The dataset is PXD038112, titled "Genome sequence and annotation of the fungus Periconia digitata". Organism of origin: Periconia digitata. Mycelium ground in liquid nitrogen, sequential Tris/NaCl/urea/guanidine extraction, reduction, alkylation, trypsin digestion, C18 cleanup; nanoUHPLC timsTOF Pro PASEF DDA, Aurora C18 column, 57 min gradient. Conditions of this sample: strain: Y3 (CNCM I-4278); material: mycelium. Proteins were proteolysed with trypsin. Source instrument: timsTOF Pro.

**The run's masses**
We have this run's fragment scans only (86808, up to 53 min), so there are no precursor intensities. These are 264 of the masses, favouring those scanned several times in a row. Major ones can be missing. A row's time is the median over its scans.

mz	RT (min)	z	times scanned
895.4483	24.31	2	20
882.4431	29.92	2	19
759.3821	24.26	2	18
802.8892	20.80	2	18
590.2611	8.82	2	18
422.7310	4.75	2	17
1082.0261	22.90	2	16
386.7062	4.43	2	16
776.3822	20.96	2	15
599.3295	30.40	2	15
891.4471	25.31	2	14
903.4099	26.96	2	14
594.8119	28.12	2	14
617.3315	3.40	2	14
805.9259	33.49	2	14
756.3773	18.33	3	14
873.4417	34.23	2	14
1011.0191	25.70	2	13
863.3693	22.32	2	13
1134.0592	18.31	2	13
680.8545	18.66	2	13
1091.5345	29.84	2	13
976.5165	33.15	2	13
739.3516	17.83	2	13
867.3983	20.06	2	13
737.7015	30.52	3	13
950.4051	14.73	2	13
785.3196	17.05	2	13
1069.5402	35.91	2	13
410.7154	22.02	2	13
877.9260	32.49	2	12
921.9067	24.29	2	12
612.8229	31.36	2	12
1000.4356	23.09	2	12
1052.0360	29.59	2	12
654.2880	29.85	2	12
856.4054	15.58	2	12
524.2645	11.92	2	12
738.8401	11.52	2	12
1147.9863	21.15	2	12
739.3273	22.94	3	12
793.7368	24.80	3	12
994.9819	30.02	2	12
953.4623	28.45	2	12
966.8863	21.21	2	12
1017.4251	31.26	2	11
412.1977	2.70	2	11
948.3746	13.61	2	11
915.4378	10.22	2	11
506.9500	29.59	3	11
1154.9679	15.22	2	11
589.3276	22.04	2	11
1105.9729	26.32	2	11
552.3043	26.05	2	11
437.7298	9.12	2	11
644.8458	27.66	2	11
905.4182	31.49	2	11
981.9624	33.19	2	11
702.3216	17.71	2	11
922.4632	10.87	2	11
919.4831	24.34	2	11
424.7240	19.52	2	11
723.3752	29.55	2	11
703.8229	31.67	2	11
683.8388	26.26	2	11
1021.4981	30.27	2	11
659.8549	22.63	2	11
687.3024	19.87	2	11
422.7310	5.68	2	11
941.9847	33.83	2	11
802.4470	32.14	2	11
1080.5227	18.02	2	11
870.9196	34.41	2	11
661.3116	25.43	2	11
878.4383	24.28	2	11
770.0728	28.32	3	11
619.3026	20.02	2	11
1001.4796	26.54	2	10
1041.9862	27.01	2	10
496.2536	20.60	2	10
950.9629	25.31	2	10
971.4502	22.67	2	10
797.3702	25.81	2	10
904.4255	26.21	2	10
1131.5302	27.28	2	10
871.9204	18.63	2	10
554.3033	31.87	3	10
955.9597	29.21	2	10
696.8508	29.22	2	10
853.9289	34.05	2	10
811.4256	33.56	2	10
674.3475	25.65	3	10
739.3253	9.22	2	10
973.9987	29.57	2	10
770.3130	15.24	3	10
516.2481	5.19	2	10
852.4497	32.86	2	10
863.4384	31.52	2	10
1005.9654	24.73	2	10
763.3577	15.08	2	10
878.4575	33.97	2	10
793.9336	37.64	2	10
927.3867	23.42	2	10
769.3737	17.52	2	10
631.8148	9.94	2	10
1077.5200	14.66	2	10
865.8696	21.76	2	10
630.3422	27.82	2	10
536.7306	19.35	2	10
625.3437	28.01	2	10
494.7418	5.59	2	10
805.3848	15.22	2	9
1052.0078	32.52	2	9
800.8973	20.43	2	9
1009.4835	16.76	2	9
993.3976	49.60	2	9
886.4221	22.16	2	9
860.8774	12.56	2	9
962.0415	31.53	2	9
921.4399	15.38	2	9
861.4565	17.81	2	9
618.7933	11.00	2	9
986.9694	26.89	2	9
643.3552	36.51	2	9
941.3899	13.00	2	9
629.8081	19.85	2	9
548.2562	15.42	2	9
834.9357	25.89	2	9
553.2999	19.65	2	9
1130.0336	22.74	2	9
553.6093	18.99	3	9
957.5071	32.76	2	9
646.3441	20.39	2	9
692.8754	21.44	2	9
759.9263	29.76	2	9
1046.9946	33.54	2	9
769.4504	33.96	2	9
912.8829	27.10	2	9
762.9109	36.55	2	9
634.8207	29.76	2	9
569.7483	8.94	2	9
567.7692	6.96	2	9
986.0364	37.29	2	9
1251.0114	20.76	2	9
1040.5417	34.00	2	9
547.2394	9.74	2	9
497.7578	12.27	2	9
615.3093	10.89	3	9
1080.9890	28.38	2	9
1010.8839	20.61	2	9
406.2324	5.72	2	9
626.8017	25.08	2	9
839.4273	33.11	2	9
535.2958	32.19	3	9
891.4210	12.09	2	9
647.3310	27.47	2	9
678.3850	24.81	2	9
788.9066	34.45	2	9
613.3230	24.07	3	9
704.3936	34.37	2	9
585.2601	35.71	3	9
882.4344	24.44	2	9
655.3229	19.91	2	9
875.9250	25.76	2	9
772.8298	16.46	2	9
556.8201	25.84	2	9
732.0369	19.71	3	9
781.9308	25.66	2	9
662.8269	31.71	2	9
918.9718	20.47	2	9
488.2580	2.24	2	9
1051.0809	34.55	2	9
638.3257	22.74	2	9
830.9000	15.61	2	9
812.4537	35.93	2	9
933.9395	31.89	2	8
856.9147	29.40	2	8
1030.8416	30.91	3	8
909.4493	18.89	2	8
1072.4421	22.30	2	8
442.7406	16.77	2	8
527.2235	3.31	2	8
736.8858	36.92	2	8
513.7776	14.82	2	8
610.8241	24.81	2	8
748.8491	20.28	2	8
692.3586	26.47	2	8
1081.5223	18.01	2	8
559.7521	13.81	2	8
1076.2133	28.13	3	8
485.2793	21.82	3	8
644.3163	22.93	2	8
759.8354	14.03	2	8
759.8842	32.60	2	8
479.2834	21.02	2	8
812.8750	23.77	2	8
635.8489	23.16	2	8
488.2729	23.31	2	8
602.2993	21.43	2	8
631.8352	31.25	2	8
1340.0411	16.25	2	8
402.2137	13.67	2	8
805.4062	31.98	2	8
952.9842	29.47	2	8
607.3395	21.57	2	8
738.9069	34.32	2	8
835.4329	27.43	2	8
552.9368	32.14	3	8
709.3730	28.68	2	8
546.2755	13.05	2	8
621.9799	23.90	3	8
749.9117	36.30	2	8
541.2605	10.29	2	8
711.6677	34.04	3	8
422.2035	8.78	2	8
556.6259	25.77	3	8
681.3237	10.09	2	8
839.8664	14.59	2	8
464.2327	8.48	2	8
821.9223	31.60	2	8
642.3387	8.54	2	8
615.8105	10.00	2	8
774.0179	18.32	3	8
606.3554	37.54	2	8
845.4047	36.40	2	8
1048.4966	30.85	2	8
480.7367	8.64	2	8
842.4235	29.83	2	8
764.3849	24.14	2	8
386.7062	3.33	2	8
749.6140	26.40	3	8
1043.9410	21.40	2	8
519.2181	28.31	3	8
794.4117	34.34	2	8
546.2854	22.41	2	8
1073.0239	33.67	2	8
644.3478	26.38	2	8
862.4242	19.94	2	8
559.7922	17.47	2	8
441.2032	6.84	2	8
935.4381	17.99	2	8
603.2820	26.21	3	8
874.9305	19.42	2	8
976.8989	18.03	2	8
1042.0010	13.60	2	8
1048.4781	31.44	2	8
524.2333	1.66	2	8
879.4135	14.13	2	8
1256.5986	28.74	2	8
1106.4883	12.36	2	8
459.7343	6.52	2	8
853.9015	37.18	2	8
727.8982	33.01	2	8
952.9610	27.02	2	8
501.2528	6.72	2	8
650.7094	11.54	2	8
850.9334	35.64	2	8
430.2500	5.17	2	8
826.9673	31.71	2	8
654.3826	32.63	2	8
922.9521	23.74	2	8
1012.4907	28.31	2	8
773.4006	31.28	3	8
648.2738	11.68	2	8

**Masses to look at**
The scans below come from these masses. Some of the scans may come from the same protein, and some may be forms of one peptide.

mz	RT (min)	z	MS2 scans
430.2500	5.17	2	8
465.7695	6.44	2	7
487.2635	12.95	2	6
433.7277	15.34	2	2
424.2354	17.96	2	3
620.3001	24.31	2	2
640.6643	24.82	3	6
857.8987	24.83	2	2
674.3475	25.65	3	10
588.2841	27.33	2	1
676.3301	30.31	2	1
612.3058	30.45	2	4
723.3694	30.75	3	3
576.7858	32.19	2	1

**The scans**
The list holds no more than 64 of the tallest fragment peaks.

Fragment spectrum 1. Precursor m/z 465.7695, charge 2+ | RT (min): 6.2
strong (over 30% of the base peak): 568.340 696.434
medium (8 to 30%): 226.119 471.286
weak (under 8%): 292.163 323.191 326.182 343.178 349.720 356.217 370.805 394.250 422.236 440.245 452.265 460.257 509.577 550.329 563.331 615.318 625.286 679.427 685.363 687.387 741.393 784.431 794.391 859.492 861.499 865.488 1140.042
Peptide call: AYKPPQVK
Certainty: near certain
Other possibilities: n/a
Source protein: Uncharacterized protein (PDIGIT_LOCUS13216, A0A9W4UTH9)
Matched peaks: y4 (471.286); y5 (568.340); y6 (696.434); y7 (859.492); b4 (460.257); b6 (685.363); b6^2 (343.178); b7 (784.431); internal YK (292.163); internal PPQV (422.236)

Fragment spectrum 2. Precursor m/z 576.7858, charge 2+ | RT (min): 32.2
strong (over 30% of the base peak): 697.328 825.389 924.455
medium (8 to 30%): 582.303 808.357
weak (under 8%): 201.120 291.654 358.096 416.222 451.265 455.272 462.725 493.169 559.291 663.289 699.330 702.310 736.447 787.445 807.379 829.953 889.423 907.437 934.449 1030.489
Peptide call: DLVQDMYLR
Certainty: near certain
Other possibilities: n/a
Source protein: Uncharacterized protein (PDIGIT_LOCUS13216, A0A9W4UTH9)
Matched peaks: y3 (451.265); y4 (582.303); y4^2 (291.654); y5 (697.328); y6 (825.389); y7 (924.455); y7^2 (462.725); b6 (702.310); y6-H2O (807.379); y6-NH3 (808.357); y7-NH3 (907.437); a2 (201.120)

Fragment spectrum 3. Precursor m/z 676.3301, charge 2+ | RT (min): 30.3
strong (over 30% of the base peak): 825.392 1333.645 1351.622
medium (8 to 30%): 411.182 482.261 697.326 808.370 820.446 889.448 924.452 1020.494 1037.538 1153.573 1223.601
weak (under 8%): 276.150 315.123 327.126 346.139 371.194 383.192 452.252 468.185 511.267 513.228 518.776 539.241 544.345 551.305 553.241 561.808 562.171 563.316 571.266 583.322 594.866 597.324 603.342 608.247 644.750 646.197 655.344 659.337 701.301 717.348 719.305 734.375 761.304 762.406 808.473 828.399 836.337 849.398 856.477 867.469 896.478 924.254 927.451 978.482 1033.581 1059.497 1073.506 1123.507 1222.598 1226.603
Against scan 2, this peptide measures about 199.09 Da heavier. Shared peaks include that scan's y5, y6 and y7.
Peptide call: QADLVQDMYLR
Certainty: near certain
Other possibilities: n/a
Source protein: Uncharacterized protein (PDIGIT_LOCUS13216, A0A9W4UTH9)
Matched peaks: y5 (697.326); y6 (825.392); y7 (924.452); y8 (1037.538); y10 (1223.601); b3 (315.123); b6 (655.344); y6-NH3 (808.370); y8-NH3 (1020.494); b4-NH3 (411.182)

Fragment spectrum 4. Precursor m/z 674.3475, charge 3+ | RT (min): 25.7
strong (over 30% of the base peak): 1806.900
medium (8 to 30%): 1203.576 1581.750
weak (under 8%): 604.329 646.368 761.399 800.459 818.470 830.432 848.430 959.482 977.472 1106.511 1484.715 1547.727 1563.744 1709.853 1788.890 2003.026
Peptide call: TIPKPPPSPEESDLASDLK
Certainty: near certain
Other possibilities: n/a
Source protein: Uncharacterized protein (PDIGIT_LOCUS13216, A0A9W4UTH9)
Matched peaks: y6 (646.368); y7 (761.399); y8 (848.430); y9 (977.472); y10 (1106.511); y11 (1203.576); y14 (1484.715); y15 (1581.750); y16 (1709.853); y17 (1806.900); b8 (818.470); y8-H2O (830.432); y15-H2O (1563.744); y17-H2O (1788.890); b8-H2O (800.459)

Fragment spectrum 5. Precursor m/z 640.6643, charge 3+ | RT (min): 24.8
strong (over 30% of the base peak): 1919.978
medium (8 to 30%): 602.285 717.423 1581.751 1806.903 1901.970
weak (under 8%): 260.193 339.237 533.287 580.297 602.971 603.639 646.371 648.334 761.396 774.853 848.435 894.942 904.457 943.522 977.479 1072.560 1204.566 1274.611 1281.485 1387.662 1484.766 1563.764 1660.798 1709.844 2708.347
Compared with scan 4, this peptide measures about 101.05 Da lighter. The peaks in common include scan 4's y6, y7, y8, y9, y15, y16 and y17. Shifted by that mass: that scan's b8 to 717.423 (b7 here).
Peptide call: IPKPPPSPEESDLASDLK
Certainty: near certain
Other possibilities: n/a
Source protein: Uncharacterized protein (PDIGIT_LOCUS13216, A0A9W4UTH9)
Matched peaks: y2 (260.193); y5 (533.287); y6 (646.371); y7 (761.396); y8 (848.435); y9 (977.479); y11^2 (602.285); y13 (1387.662); y15 (1581.751); y16 (1709.844); y17 (1806.903); y17^3 (602.971); b3 (339.237); b7 (717.423); b9 (943.522); b10 (1072.560); b11^2 (580.297); b12 (1274.611); b16 (1660.798); y15-H2O (1563.764); y17-H2O^2 (894.942); precursor (1919.978)

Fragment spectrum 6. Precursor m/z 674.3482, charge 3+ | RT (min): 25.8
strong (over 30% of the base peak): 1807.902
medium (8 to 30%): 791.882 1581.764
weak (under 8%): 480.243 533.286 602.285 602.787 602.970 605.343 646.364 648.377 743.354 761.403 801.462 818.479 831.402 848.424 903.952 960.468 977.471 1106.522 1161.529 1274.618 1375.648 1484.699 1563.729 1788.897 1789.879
The same precursor as scan 4 and at about the same time. The peaks in common include that scan's b8, y6, y7, y8, y9, y10, y14 and y15.
Peptide call: TIPKPPPSPEESDLASDLK
Certainty: near certain
Other possibilities: n/a
Source protein: Uncharacterized protein (PDIGIT_LOCUS13216, A0A9W4UTH9)
Matched peaks: y5 (533.286); y6 (646.364); y7 (761.403); y8 (848.424); y9 (977.471); y10 (1106.522); y11^2 (602.285); y14 (1484.699); y15 (1581.764); y17^2 (903.952); y17^3 (602.970); b8 (818.479); b13 (1375.648); y8-NH3 (831.402); y9-NH3 (960.468); y9-H2O^2 (480.243); y15-H2O (1563.729); y17-H2O (1788.897); y17-NH3 (1789.879); b8-NH3 (801.462)

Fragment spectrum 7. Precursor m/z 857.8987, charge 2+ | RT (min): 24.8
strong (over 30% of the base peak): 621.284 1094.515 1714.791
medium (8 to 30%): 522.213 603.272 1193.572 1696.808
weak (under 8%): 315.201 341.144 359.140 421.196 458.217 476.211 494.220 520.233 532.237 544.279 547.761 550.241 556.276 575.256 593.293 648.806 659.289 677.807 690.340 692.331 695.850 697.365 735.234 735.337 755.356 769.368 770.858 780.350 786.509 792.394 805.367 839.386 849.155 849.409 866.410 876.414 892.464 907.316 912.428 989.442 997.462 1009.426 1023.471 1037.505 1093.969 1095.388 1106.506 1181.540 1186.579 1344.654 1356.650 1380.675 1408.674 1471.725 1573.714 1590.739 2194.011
Peptide call: TAADYVPSAFNSQSTR
Certainty: very likely
Other possibilities: n/a
Source protein: Nitroreductase domain-containing protein (PDIGIT_LOCUS3189, A0A9W4U8K8)
Matched peaks: y6 (692.331); y7 (839.386); y9 (997.462); y10 (1094.515); y10^2 (547.761); y11 (1193.572); y12 (1356.650); b5 (522.213); b6 (621.284); b8 (805.367); b9 (876.414); b10 (1023.471); b4-H2O (341.144); b6-H2O (603.272); a5 (494.220); a6 (593.293); precursor (1714.791)

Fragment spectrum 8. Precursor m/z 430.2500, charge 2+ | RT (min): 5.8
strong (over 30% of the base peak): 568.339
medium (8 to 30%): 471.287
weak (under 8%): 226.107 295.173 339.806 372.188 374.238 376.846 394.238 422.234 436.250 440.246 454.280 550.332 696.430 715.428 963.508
Against scan 1, this peptide measures about 71.04 Da lighter. The peaks in common include scan 1's y4, y5 and y6.
Peptide call: YKPPQVK
Certainty: near certain
Other possibilities: n/a
Source protein: Uncharacterized protein (PDIGIT_LOCUS13216, A0A9W4UTH9)
Matched peaks: y3 (374.238); y4 (471.287); y5 (568.339); y6 (696.430); b3-NH3 (372.188)

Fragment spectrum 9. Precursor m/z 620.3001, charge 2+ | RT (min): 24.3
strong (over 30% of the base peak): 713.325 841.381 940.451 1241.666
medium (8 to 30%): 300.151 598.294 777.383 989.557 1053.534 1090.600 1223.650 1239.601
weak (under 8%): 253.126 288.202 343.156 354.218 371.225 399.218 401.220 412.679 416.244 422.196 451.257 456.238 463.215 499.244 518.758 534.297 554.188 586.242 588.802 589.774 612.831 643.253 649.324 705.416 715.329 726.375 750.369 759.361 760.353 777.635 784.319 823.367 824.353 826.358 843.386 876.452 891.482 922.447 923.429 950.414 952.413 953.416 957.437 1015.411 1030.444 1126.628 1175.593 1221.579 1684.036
Peptide call: ADLVQDM(+15.99)YLR
Certainty: near certain
Other possibilities: n/a
Source protein: Uncharacterized protein (PDIGIT_LOCUS13216, A0A9W4UTH9)
Matched peaks: y2 (288.202); y3 (451.257); y4 (598.294); y5 (713.325); y6 (841.381); y7 (940.451); y8 (1053.534); b3 (300.151); b4 (399.218); b8 (952.413); y4-CH4SO (534.297); y5-CH4SO (649.324); y6-CH4SO (777.383); y6-H2O (823.367); y6-NH3 (824.353); y6-NH3^2 (412.679); y7-CH4SO (876.452); y7-H2O (922.447); y7-NH3 (923.429); y8-NH3^2 (518.758); a4 (371.225); precursor (1239.601); internal QDM(+15.99)Y (554.188); b8 iso1 (953.416)

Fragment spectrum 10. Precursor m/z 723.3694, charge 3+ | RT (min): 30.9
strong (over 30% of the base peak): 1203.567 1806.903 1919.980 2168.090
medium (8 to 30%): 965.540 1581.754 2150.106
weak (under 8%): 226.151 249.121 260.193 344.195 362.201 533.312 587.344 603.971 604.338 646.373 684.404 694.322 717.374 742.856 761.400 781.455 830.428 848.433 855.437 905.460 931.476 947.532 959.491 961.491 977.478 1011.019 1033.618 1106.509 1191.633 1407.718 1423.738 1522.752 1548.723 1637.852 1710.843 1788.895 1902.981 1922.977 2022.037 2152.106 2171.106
Relative to scan 6, the neutral mass is about 147.06 Da heavier. The peaks in common include that scan's y6, y7, y8, y9, y10 and y15. Moved by the same mass: that scan's b8 to 965.540 (b9 here).
Peptide call: FTIPKPPPSPEESDLASDLK
Certainty: near certain
Other possibilities: n/a
Source protein: Uncharacterized protein (PDIGIT_LOCUS13216, A0A9W4UTH9)
Matched peaks: y2 (260.193); y6 (646.373); y7 (761.400); y8 (848.433); y9 (977.478); y10 (1106.509); y11 (1203.567); y13^2 (694.322); y14^2 (742.856); y15 (1581.754); y16^2 (855.437); y17 (1806.903); y18 (1919.980); y19^2 (1011.019); b2 (249.121); b3 (362.201); b5 (587.344); b6 (684.404); b7 (781.455); b9 (965.540); b11 (1191.633); b13 (1407.718); b14 (1522.752); y8-H2O (830.428); y17-H2O (1788.895); y18-NH3 (1902.981); b3-H2O (344.195); b9-H2O (947.532); precursor-H2O^3 (717.374); precursor (2168.090); internal PKPPPS (604.338)

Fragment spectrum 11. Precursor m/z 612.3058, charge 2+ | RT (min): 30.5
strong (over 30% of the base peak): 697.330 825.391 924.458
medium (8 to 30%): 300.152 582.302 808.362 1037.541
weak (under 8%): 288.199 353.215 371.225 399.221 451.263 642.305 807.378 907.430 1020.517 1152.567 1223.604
Compared with scan 9, this peptide measures about 15.99 Da lighter. Recurring here: scan 9's b3, b4, y2 and y3. Moved by the same mass: scan 9's y4 to 582.302, y5 to 697.330, y6 to 825.391, y7 to 924.458, y8 to 1037.541.
Peptide call: ADLVQDMYLR
Certainty: near certain
Other possibilities: n/a
Source protein: Uncharacterized protein (PDIGIT_LOCUS13216, A0A9W4UTH9)
Matched peaks: y2 (288.199); y3 (451.263); y4 (582.302); y5 (697.330); y6 (825.391); y7 (924.458); y8 (1037.541); y9 (1152.567); b3 (300.152); b4 (399.221); b6 (642.305); y6-H2O (807.378); y6-NH3 (808.362); y7-NH3 (907.430); y8-NH3 (1020.517); a4 (371.225); precursor (1223.604)

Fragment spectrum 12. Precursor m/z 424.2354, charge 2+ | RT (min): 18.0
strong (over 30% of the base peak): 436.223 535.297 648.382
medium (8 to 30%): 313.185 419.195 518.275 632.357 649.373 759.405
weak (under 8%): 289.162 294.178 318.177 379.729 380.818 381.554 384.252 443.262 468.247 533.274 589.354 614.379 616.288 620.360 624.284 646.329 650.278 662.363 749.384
Peptide call: AQLVFGGR
Certainty: likely
Other possibilities: n/a
Source protein: Nitroreductase domain-containing protein (PDIGIT_LOCUS3189, A0A9W4U8K8), if the peptide is right
Matched peaks: y3 (289.162); y4 (436.223); y5 (535.297); y6 (648.382); b3 (313.185); y5-NH3 (518.275); y7-NH3 (759.405)

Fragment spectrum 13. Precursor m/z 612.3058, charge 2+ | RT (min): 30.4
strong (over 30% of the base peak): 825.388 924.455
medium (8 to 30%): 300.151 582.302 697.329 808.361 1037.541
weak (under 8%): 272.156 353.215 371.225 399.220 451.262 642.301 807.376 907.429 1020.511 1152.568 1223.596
Same precursor as scan 11 and at about the same time. Recurring here: that scan's b6, y3, y4, y5, y6, y7, y8 and y9.
Peptide call: ADLVQDMYLR
Certainty: near certain
Other possibilities: n/a
Source protein: Uncharacterized protein (PDIGIT_LOCUS13216, A0A9W4UTH9)
Matched peaks: y3 (451.262); y4 (582.302); y5 (697.329); y6 (825.388); y7 (924.455); y8 (1037.541); y9 (1152.568); b3 (300.151); b4 (399.220); b6 (642.301); y6-H2O (807.376); y6-NH3 (808.361); y7-NH3 (907.429); y8-NH3 (1020.511); a3 (272.156); a4 (371.225); precursor (1223.596)

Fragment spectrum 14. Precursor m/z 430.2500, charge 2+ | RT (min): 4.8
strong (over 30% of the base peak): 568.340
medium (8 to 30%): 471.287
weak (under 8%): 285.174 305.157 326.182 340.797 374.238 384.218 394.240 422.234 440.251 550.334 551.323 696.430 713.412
Same precursor as scan 8. The peaks in common include that scan's y3, y4, y5 and y6.
Peptide call: YKPPQVK
Certainty: near certain
Other possibilities: n/a
Source protein: Uncharacterized protein (PDIGIT_LOCUS13216, A0A9W4UTH9)
Matched peaks: y3 (374.238); y4 (471.287); y5 (568.340); y6 (696.430); b6 (713.412); y5-NH3 (551.323); internal PPQV (422.234)

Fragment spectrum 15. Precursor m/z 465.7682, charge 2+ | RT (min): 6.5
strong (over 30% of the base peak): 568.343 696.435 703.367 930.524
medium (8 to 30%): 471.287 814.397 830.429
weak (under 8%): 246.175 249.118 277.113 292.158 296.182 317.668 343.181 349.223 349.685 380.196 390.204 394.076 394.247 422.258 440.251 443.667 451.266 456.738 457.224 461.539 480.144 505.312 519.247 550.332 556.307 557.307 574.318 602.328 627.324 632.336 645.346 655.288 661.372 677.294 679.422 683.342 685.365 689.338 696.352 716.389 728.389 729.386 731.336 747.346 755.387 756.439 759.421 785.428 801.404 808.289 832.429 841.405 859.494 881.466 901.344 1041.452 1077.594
The same precursor as scan 1 and at about the same time. Shared peaks include that scan's b6, b6^2, y4, y5, y6 and y7.
Peptide call: AYKPPQVK
Certainty: near certain
Other possibilities: n/a
Source protein: Uncharacterized protein (PDIGIT_LOCUS13216, A0A9W4UTH9)
Matched peaks: y2 (246.175); y4 (471.287); y5 (568.343); y6 (696.435); y7 (859.494); b5 (557.307); b6 (685.365); b6^2 (343.181); y6-NH3 (679.422); internal KPPQ (451.266)
Probably co-isolated: VQALEQSR (2+, m/z 465.75): y3 (390.204); y4 (519.247); y5 (632.336); y6 (703.367)

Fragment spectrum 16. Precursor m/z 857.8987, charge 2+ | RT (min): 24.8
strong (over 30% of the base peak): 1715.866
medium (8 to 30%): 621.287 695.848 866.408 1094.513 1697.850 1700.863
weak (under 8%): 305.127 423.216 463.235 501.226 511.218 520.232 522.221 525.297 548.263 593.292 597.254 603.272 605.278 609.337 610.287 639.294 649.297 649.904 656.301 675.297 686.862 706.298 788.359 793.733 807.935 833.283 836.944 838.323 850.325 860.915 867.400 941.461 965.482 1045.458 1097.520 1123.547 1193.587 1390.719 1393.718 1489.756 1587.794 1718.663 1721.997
The same precursor as scan 7 and at about the same time. Shared peaks include scan 7's b5, b6, y10 and y11.
Peptide call: TAADYVPSAFNSQSTR
Certainty: toss-up
Other possibilities: n/a
Source protein: Nitroreductase domain-containing protein (PDIGIT_LOCUS3189, A0A9W4U8K8), if the peptide is right
Matched peaks: y10 (1094.513); y11 (1193.587); b5 (522.221); b6 (621.287); y6-NH3 (675.297); b6-H2O (603.272); a6 (593.292)

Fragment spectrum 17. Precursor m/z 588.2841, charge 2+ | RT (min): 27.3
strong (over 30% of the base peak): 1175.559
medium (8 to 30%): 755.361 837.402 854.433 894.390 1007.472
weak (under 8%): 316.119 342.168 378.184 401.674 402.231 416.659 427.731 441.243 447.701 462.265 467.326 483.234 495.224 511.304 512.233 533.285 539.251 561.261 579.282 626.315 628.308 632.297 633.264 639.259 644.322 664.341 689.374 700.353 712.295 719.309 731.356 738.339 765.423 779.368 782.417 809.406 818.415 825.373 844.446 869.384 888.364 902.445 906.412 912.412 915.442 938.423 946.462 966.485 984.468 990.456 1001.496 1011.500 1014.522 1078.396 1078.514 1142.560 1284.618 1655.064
Peptide call: PALDDMASSLR
Certainty: near certain
Other possibilities: n/a
Source protein: Nitroreductase domain-containing protein (PDIGIT_LOCUS3189, A0A9W4U8K8)
Matched peaks: y4 (462.265); y6 (664.341); y7 (779.368); y8 (894.390); y8^2 (447.701); y9 (1007.472); y10 (1078.514); b5 (512.233); b9 (888.364); y9-NH3 (990.456); precursor-H2O^2 (579.282); precursor (1175.559)

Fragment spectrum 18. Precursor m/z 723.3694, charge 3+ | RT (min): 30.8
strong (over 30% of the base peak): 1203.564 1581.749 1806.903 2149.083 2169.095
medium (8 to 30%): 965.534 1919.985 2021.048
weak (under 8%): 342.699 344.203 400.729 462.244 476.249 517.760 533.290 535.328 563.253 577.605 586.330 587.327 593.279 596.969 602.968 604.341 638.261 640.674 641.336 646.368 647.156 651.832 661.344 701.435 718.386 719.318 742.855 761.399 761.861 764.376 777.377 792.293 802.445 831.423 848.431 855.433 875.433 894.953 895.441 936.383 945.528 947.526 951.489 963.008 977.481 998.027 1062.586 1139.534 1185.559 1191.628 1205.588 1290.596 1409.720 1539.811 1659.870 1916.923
Same precursor as scan 10 and at about the same time. The peaks in common include scan 10's y8, y9, y11, y14^2, y15, y16^2, y17 and y18.
Peptide call: FTIPKPPPSPEESDLASDLK
Certainty: near certain
Other possibilities: n/a
Source protein: Uncharacterized protein (PDIGIT_LOCUS13216, A0A9W4UTH9)
Matched peaks: y4 (462.244); y5 (533.290); y6 (646.368); y7 (761.399); y8 (848.431); y9 (977.481); y11 (1203.564); y12 (1290.596); y14^2 (742.855); y15 (1581.749); y16^2 (855.433); y17 (1806.903); y17^3 (602.968); y18 (1919.985); y19 (2021.048); b6^2 (342.699); b9 (965.534); b10 (1062.586); b11 (1191.628); b14^2 (761.861); y11-H2O (1185.559); y11-H2O^2 (593.279); y17-H2O^2 (894.953); y17-NH3^2 (895.441); y18-H2O^2 (951.489); b9-H2O (947.526); b11-H2O^2 (587.327); b12-H2O^2 (651.832); internal PPPSP (476.249); internal PKPPPS (604.341)

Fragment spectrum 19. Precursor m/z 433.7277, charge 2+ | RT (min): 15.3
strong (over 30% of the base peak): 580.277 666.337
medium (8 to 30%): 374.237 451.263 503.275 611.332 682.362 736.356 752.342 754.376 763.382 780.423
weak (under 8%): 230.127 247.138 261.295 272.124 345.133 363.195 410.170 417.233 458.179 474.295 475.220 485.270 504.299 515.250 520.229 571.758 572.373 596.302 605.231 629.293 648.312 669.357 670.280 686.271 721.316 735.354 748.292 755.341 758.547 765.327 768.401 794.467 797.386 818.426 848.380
Peptide call: SIYELNK
Certainty: toss-up
Other possibilities: n/a
Source protein: Nitroreductase domain-containing protein (PDIGIT_LOCUS3189, A0A9W4U8K8), if the peptide is right
Matched peaks: y3 (374.237); y4 (503.275); y5 (666.337); y4-H2O (485.270); b4-H2O (475.220)

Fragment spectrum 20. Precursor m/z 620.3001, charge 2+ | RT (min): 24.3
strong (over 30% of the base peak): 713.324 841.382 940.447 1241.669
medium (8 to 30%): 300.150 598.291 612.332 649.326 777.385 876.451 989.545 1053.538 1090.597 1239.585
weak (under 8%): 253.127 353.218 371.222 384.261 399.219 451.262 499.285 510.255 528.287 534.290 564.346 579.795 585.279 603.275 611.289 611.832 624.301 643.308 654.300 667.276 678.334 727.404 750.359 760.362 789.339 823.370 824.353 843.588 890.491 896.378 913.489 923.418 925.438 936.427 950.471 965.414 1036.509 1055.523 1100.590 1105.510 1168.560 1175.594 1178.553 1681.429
The same precursor as scan 9 and at about the same time. The peaks in common include that scan's b3, b4, y3, y4, y5, y6, y7 and y8.
Peptide call: ADLVQDM(+15.99)YLR
Certainty: near certain
Other possibilities: n/a
Source protein: Uncharacterized protein (PDIGIT_LOCUS13216, A0A9W4UTH9)
Matched peaks: y3 (451.262); y4 (598.291); y5 (713.324); y6 (841.382); y7 (940.447); y8 (1053.538); y9 (1168.560); b3 (300.150); b4 (399.219); b7 (789.339); y5-CH4SO (649.326); y6-CH4SO (777.385); y6-H2O (823.370); y6-NH3 (824.353); y7-CH4SO (876.451); y7-NH3 (923.418); y8-NH3 (1036.509); b5-NH3 (510.255); b6-H2O (624.301); precursor-H2O^2 (611.289)

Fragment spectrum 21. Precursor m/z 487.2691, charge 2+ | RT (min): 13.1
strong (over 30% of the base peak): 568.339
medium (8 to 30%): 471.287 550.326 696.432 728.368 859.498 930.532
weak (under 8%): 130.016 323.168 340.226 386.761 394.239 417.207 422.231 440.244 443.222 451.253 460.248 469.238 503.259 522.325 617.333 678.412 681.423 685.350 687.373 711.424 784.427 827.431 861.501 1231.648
Compared with scan 1, this peptide measures about 43.00 Da heavier. The peaks in common include scan 1's y4, y5, y6 and y7. Shifted by that mass: that scan's b4 to 503.259, b6 to 728.368, b7 to 827.431.
Peptide call: (+43.01)-AYKPPQVK
Certainty: very likely
Other possibilities: n/a
Source protein: Uncharacterized protein (PDIGIT_LOCUS13216, A0A9W4UTH9)
Matched peaks: y4 (471.287); y5 (568.339); y6 (696.432); y7 (859.498); b4 (503.259); b6 (728.368); b7 (827.431); internal PPQ (323.168)

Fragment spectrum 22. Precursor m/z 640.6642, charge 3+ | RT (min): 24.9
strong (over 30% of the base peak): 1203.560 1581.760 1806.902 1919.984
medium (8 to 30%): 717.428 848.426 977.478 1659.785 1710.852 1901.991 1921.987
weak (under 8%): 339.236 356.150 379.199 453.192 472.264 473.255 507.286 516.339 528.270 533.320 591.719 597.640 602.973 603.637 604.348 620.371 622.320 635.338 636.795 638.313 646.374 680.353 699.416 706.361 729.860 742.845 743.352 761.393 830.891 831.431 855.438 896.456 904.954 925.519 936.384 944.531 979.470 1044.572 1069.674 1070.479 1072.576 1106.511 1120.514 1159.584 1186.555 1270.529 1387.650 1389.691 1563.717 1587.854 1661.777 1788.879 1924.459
The same precursor as scan 5 and at about the same time. The peaks in common include that scan's y6, y7, y8, y9, y13, y15, y17 and y17^3.
Peptide call: IPKPPPSPEESDLASDLK
Certainty: near certain
Other possibilities: n/a
Source protein: Uncharacterized protein (PDIGIT_LOCUS13216, A0A9W4UTH9)
Matched peaks: y6 (646.374); y7 (761.393); y8 (848.426); y9 (977.478); y10 (1106.511); y11 (1203.560); y13 (1387.650); y14^2 (742.845); y15 (1581.760); y16^2 (855.438); y17 (1806.902); y17^3 (602.973); b3 (339.236); b7 (717.428); b9^2 (472.264); b10 (1072.576); b11 (1159.584); b14^2 (729.860); b16^2 (830.891); y11-NH3 (1186.555); y12-H2O^2 (636.795); y15-H2O (1563.717); y17-H2O (1788.879); b7-H2O (699.416); b9-H2O (925.519); b10-NH3^2 (528.270); a10 (1044.572); precursor (1919.984)

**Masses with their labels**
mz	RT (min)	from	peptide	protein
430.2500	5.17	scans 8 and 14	YKPPQVK	Uncharacterized protein (A0A9W4UTH9)
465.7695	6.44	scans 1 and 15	AYKPPQVK	Uncharacterized protein (A0A9W4UTH9)
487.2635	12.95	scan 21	(+43.01)-AYKPPQVK	Uncharacterized protein (A0A9W4UTH9)
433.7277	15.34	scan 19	SIYELNK (only a guess)	Nitroreductase domain-containing protein (A0A9W4U8K8), if the peptide is right
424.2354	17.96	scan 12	AQLVFGGR (uncertain)	Nitroreductase domain-containing protein (A0A9W4U8K8), if the peptide is right
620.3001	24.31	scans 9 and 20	ADLVQDM(+15.99)YLR	Uncharacterized protein (A0A9W4UTH9)
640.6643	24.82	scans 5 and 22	IPKPPPSPEESDLASDLK	Uncharacterized protein (A0A9W4UTH9)
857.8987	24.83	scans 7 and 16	TAADYVPSAFNSQSTR	Nitroreductase domain-containing protein (A0A9W4U8K8)
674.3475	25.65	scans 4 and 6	TIPKPPPSPEESDLASDLK	Uncharacterized protein (A0A9W4UTH9)
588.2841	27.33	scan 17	PALDDMASSLR	Nitroreductase domain-containing protein (A0A9W4U8K8)
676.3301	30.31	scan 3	QADLVQDMYLR	Uncharacterized protein (A0A9W4UTH9)
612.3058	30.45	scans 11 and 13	ADLVQDMYLR	Uncharacterized protein (A0A9W4UTH9)
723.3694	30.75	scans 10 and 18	FTIPKPPPSPEESDLASDLK	Uncharacterized protein (A0A9W4UTH9)
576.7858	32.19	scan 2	DLVQDMYLR	Uncharacterized protein (A0A9W4UTH9)

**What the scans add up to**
- Scans 1, 2, 3, 4, 5, 6, 8, 9, 10, 11, 13, 14, 15, 18, 20, 21 and 22: 8 peptides of Uncharacterized protein (PDIGIT_LOCUS13216, A0A9W4UTH9). These scans cover residues 37-47, 51-58 and 69-88 of its 126 residues.
- Scans 7 and 17: 2 peptides of Nitroreductase domain-containing protein (PDIGIT_LOCUS3189, A0A9W4U8K8). These scans cover residues 53-63 and 152-167 of its 320 residues. Scans 12, 16 and 19 may belong here too.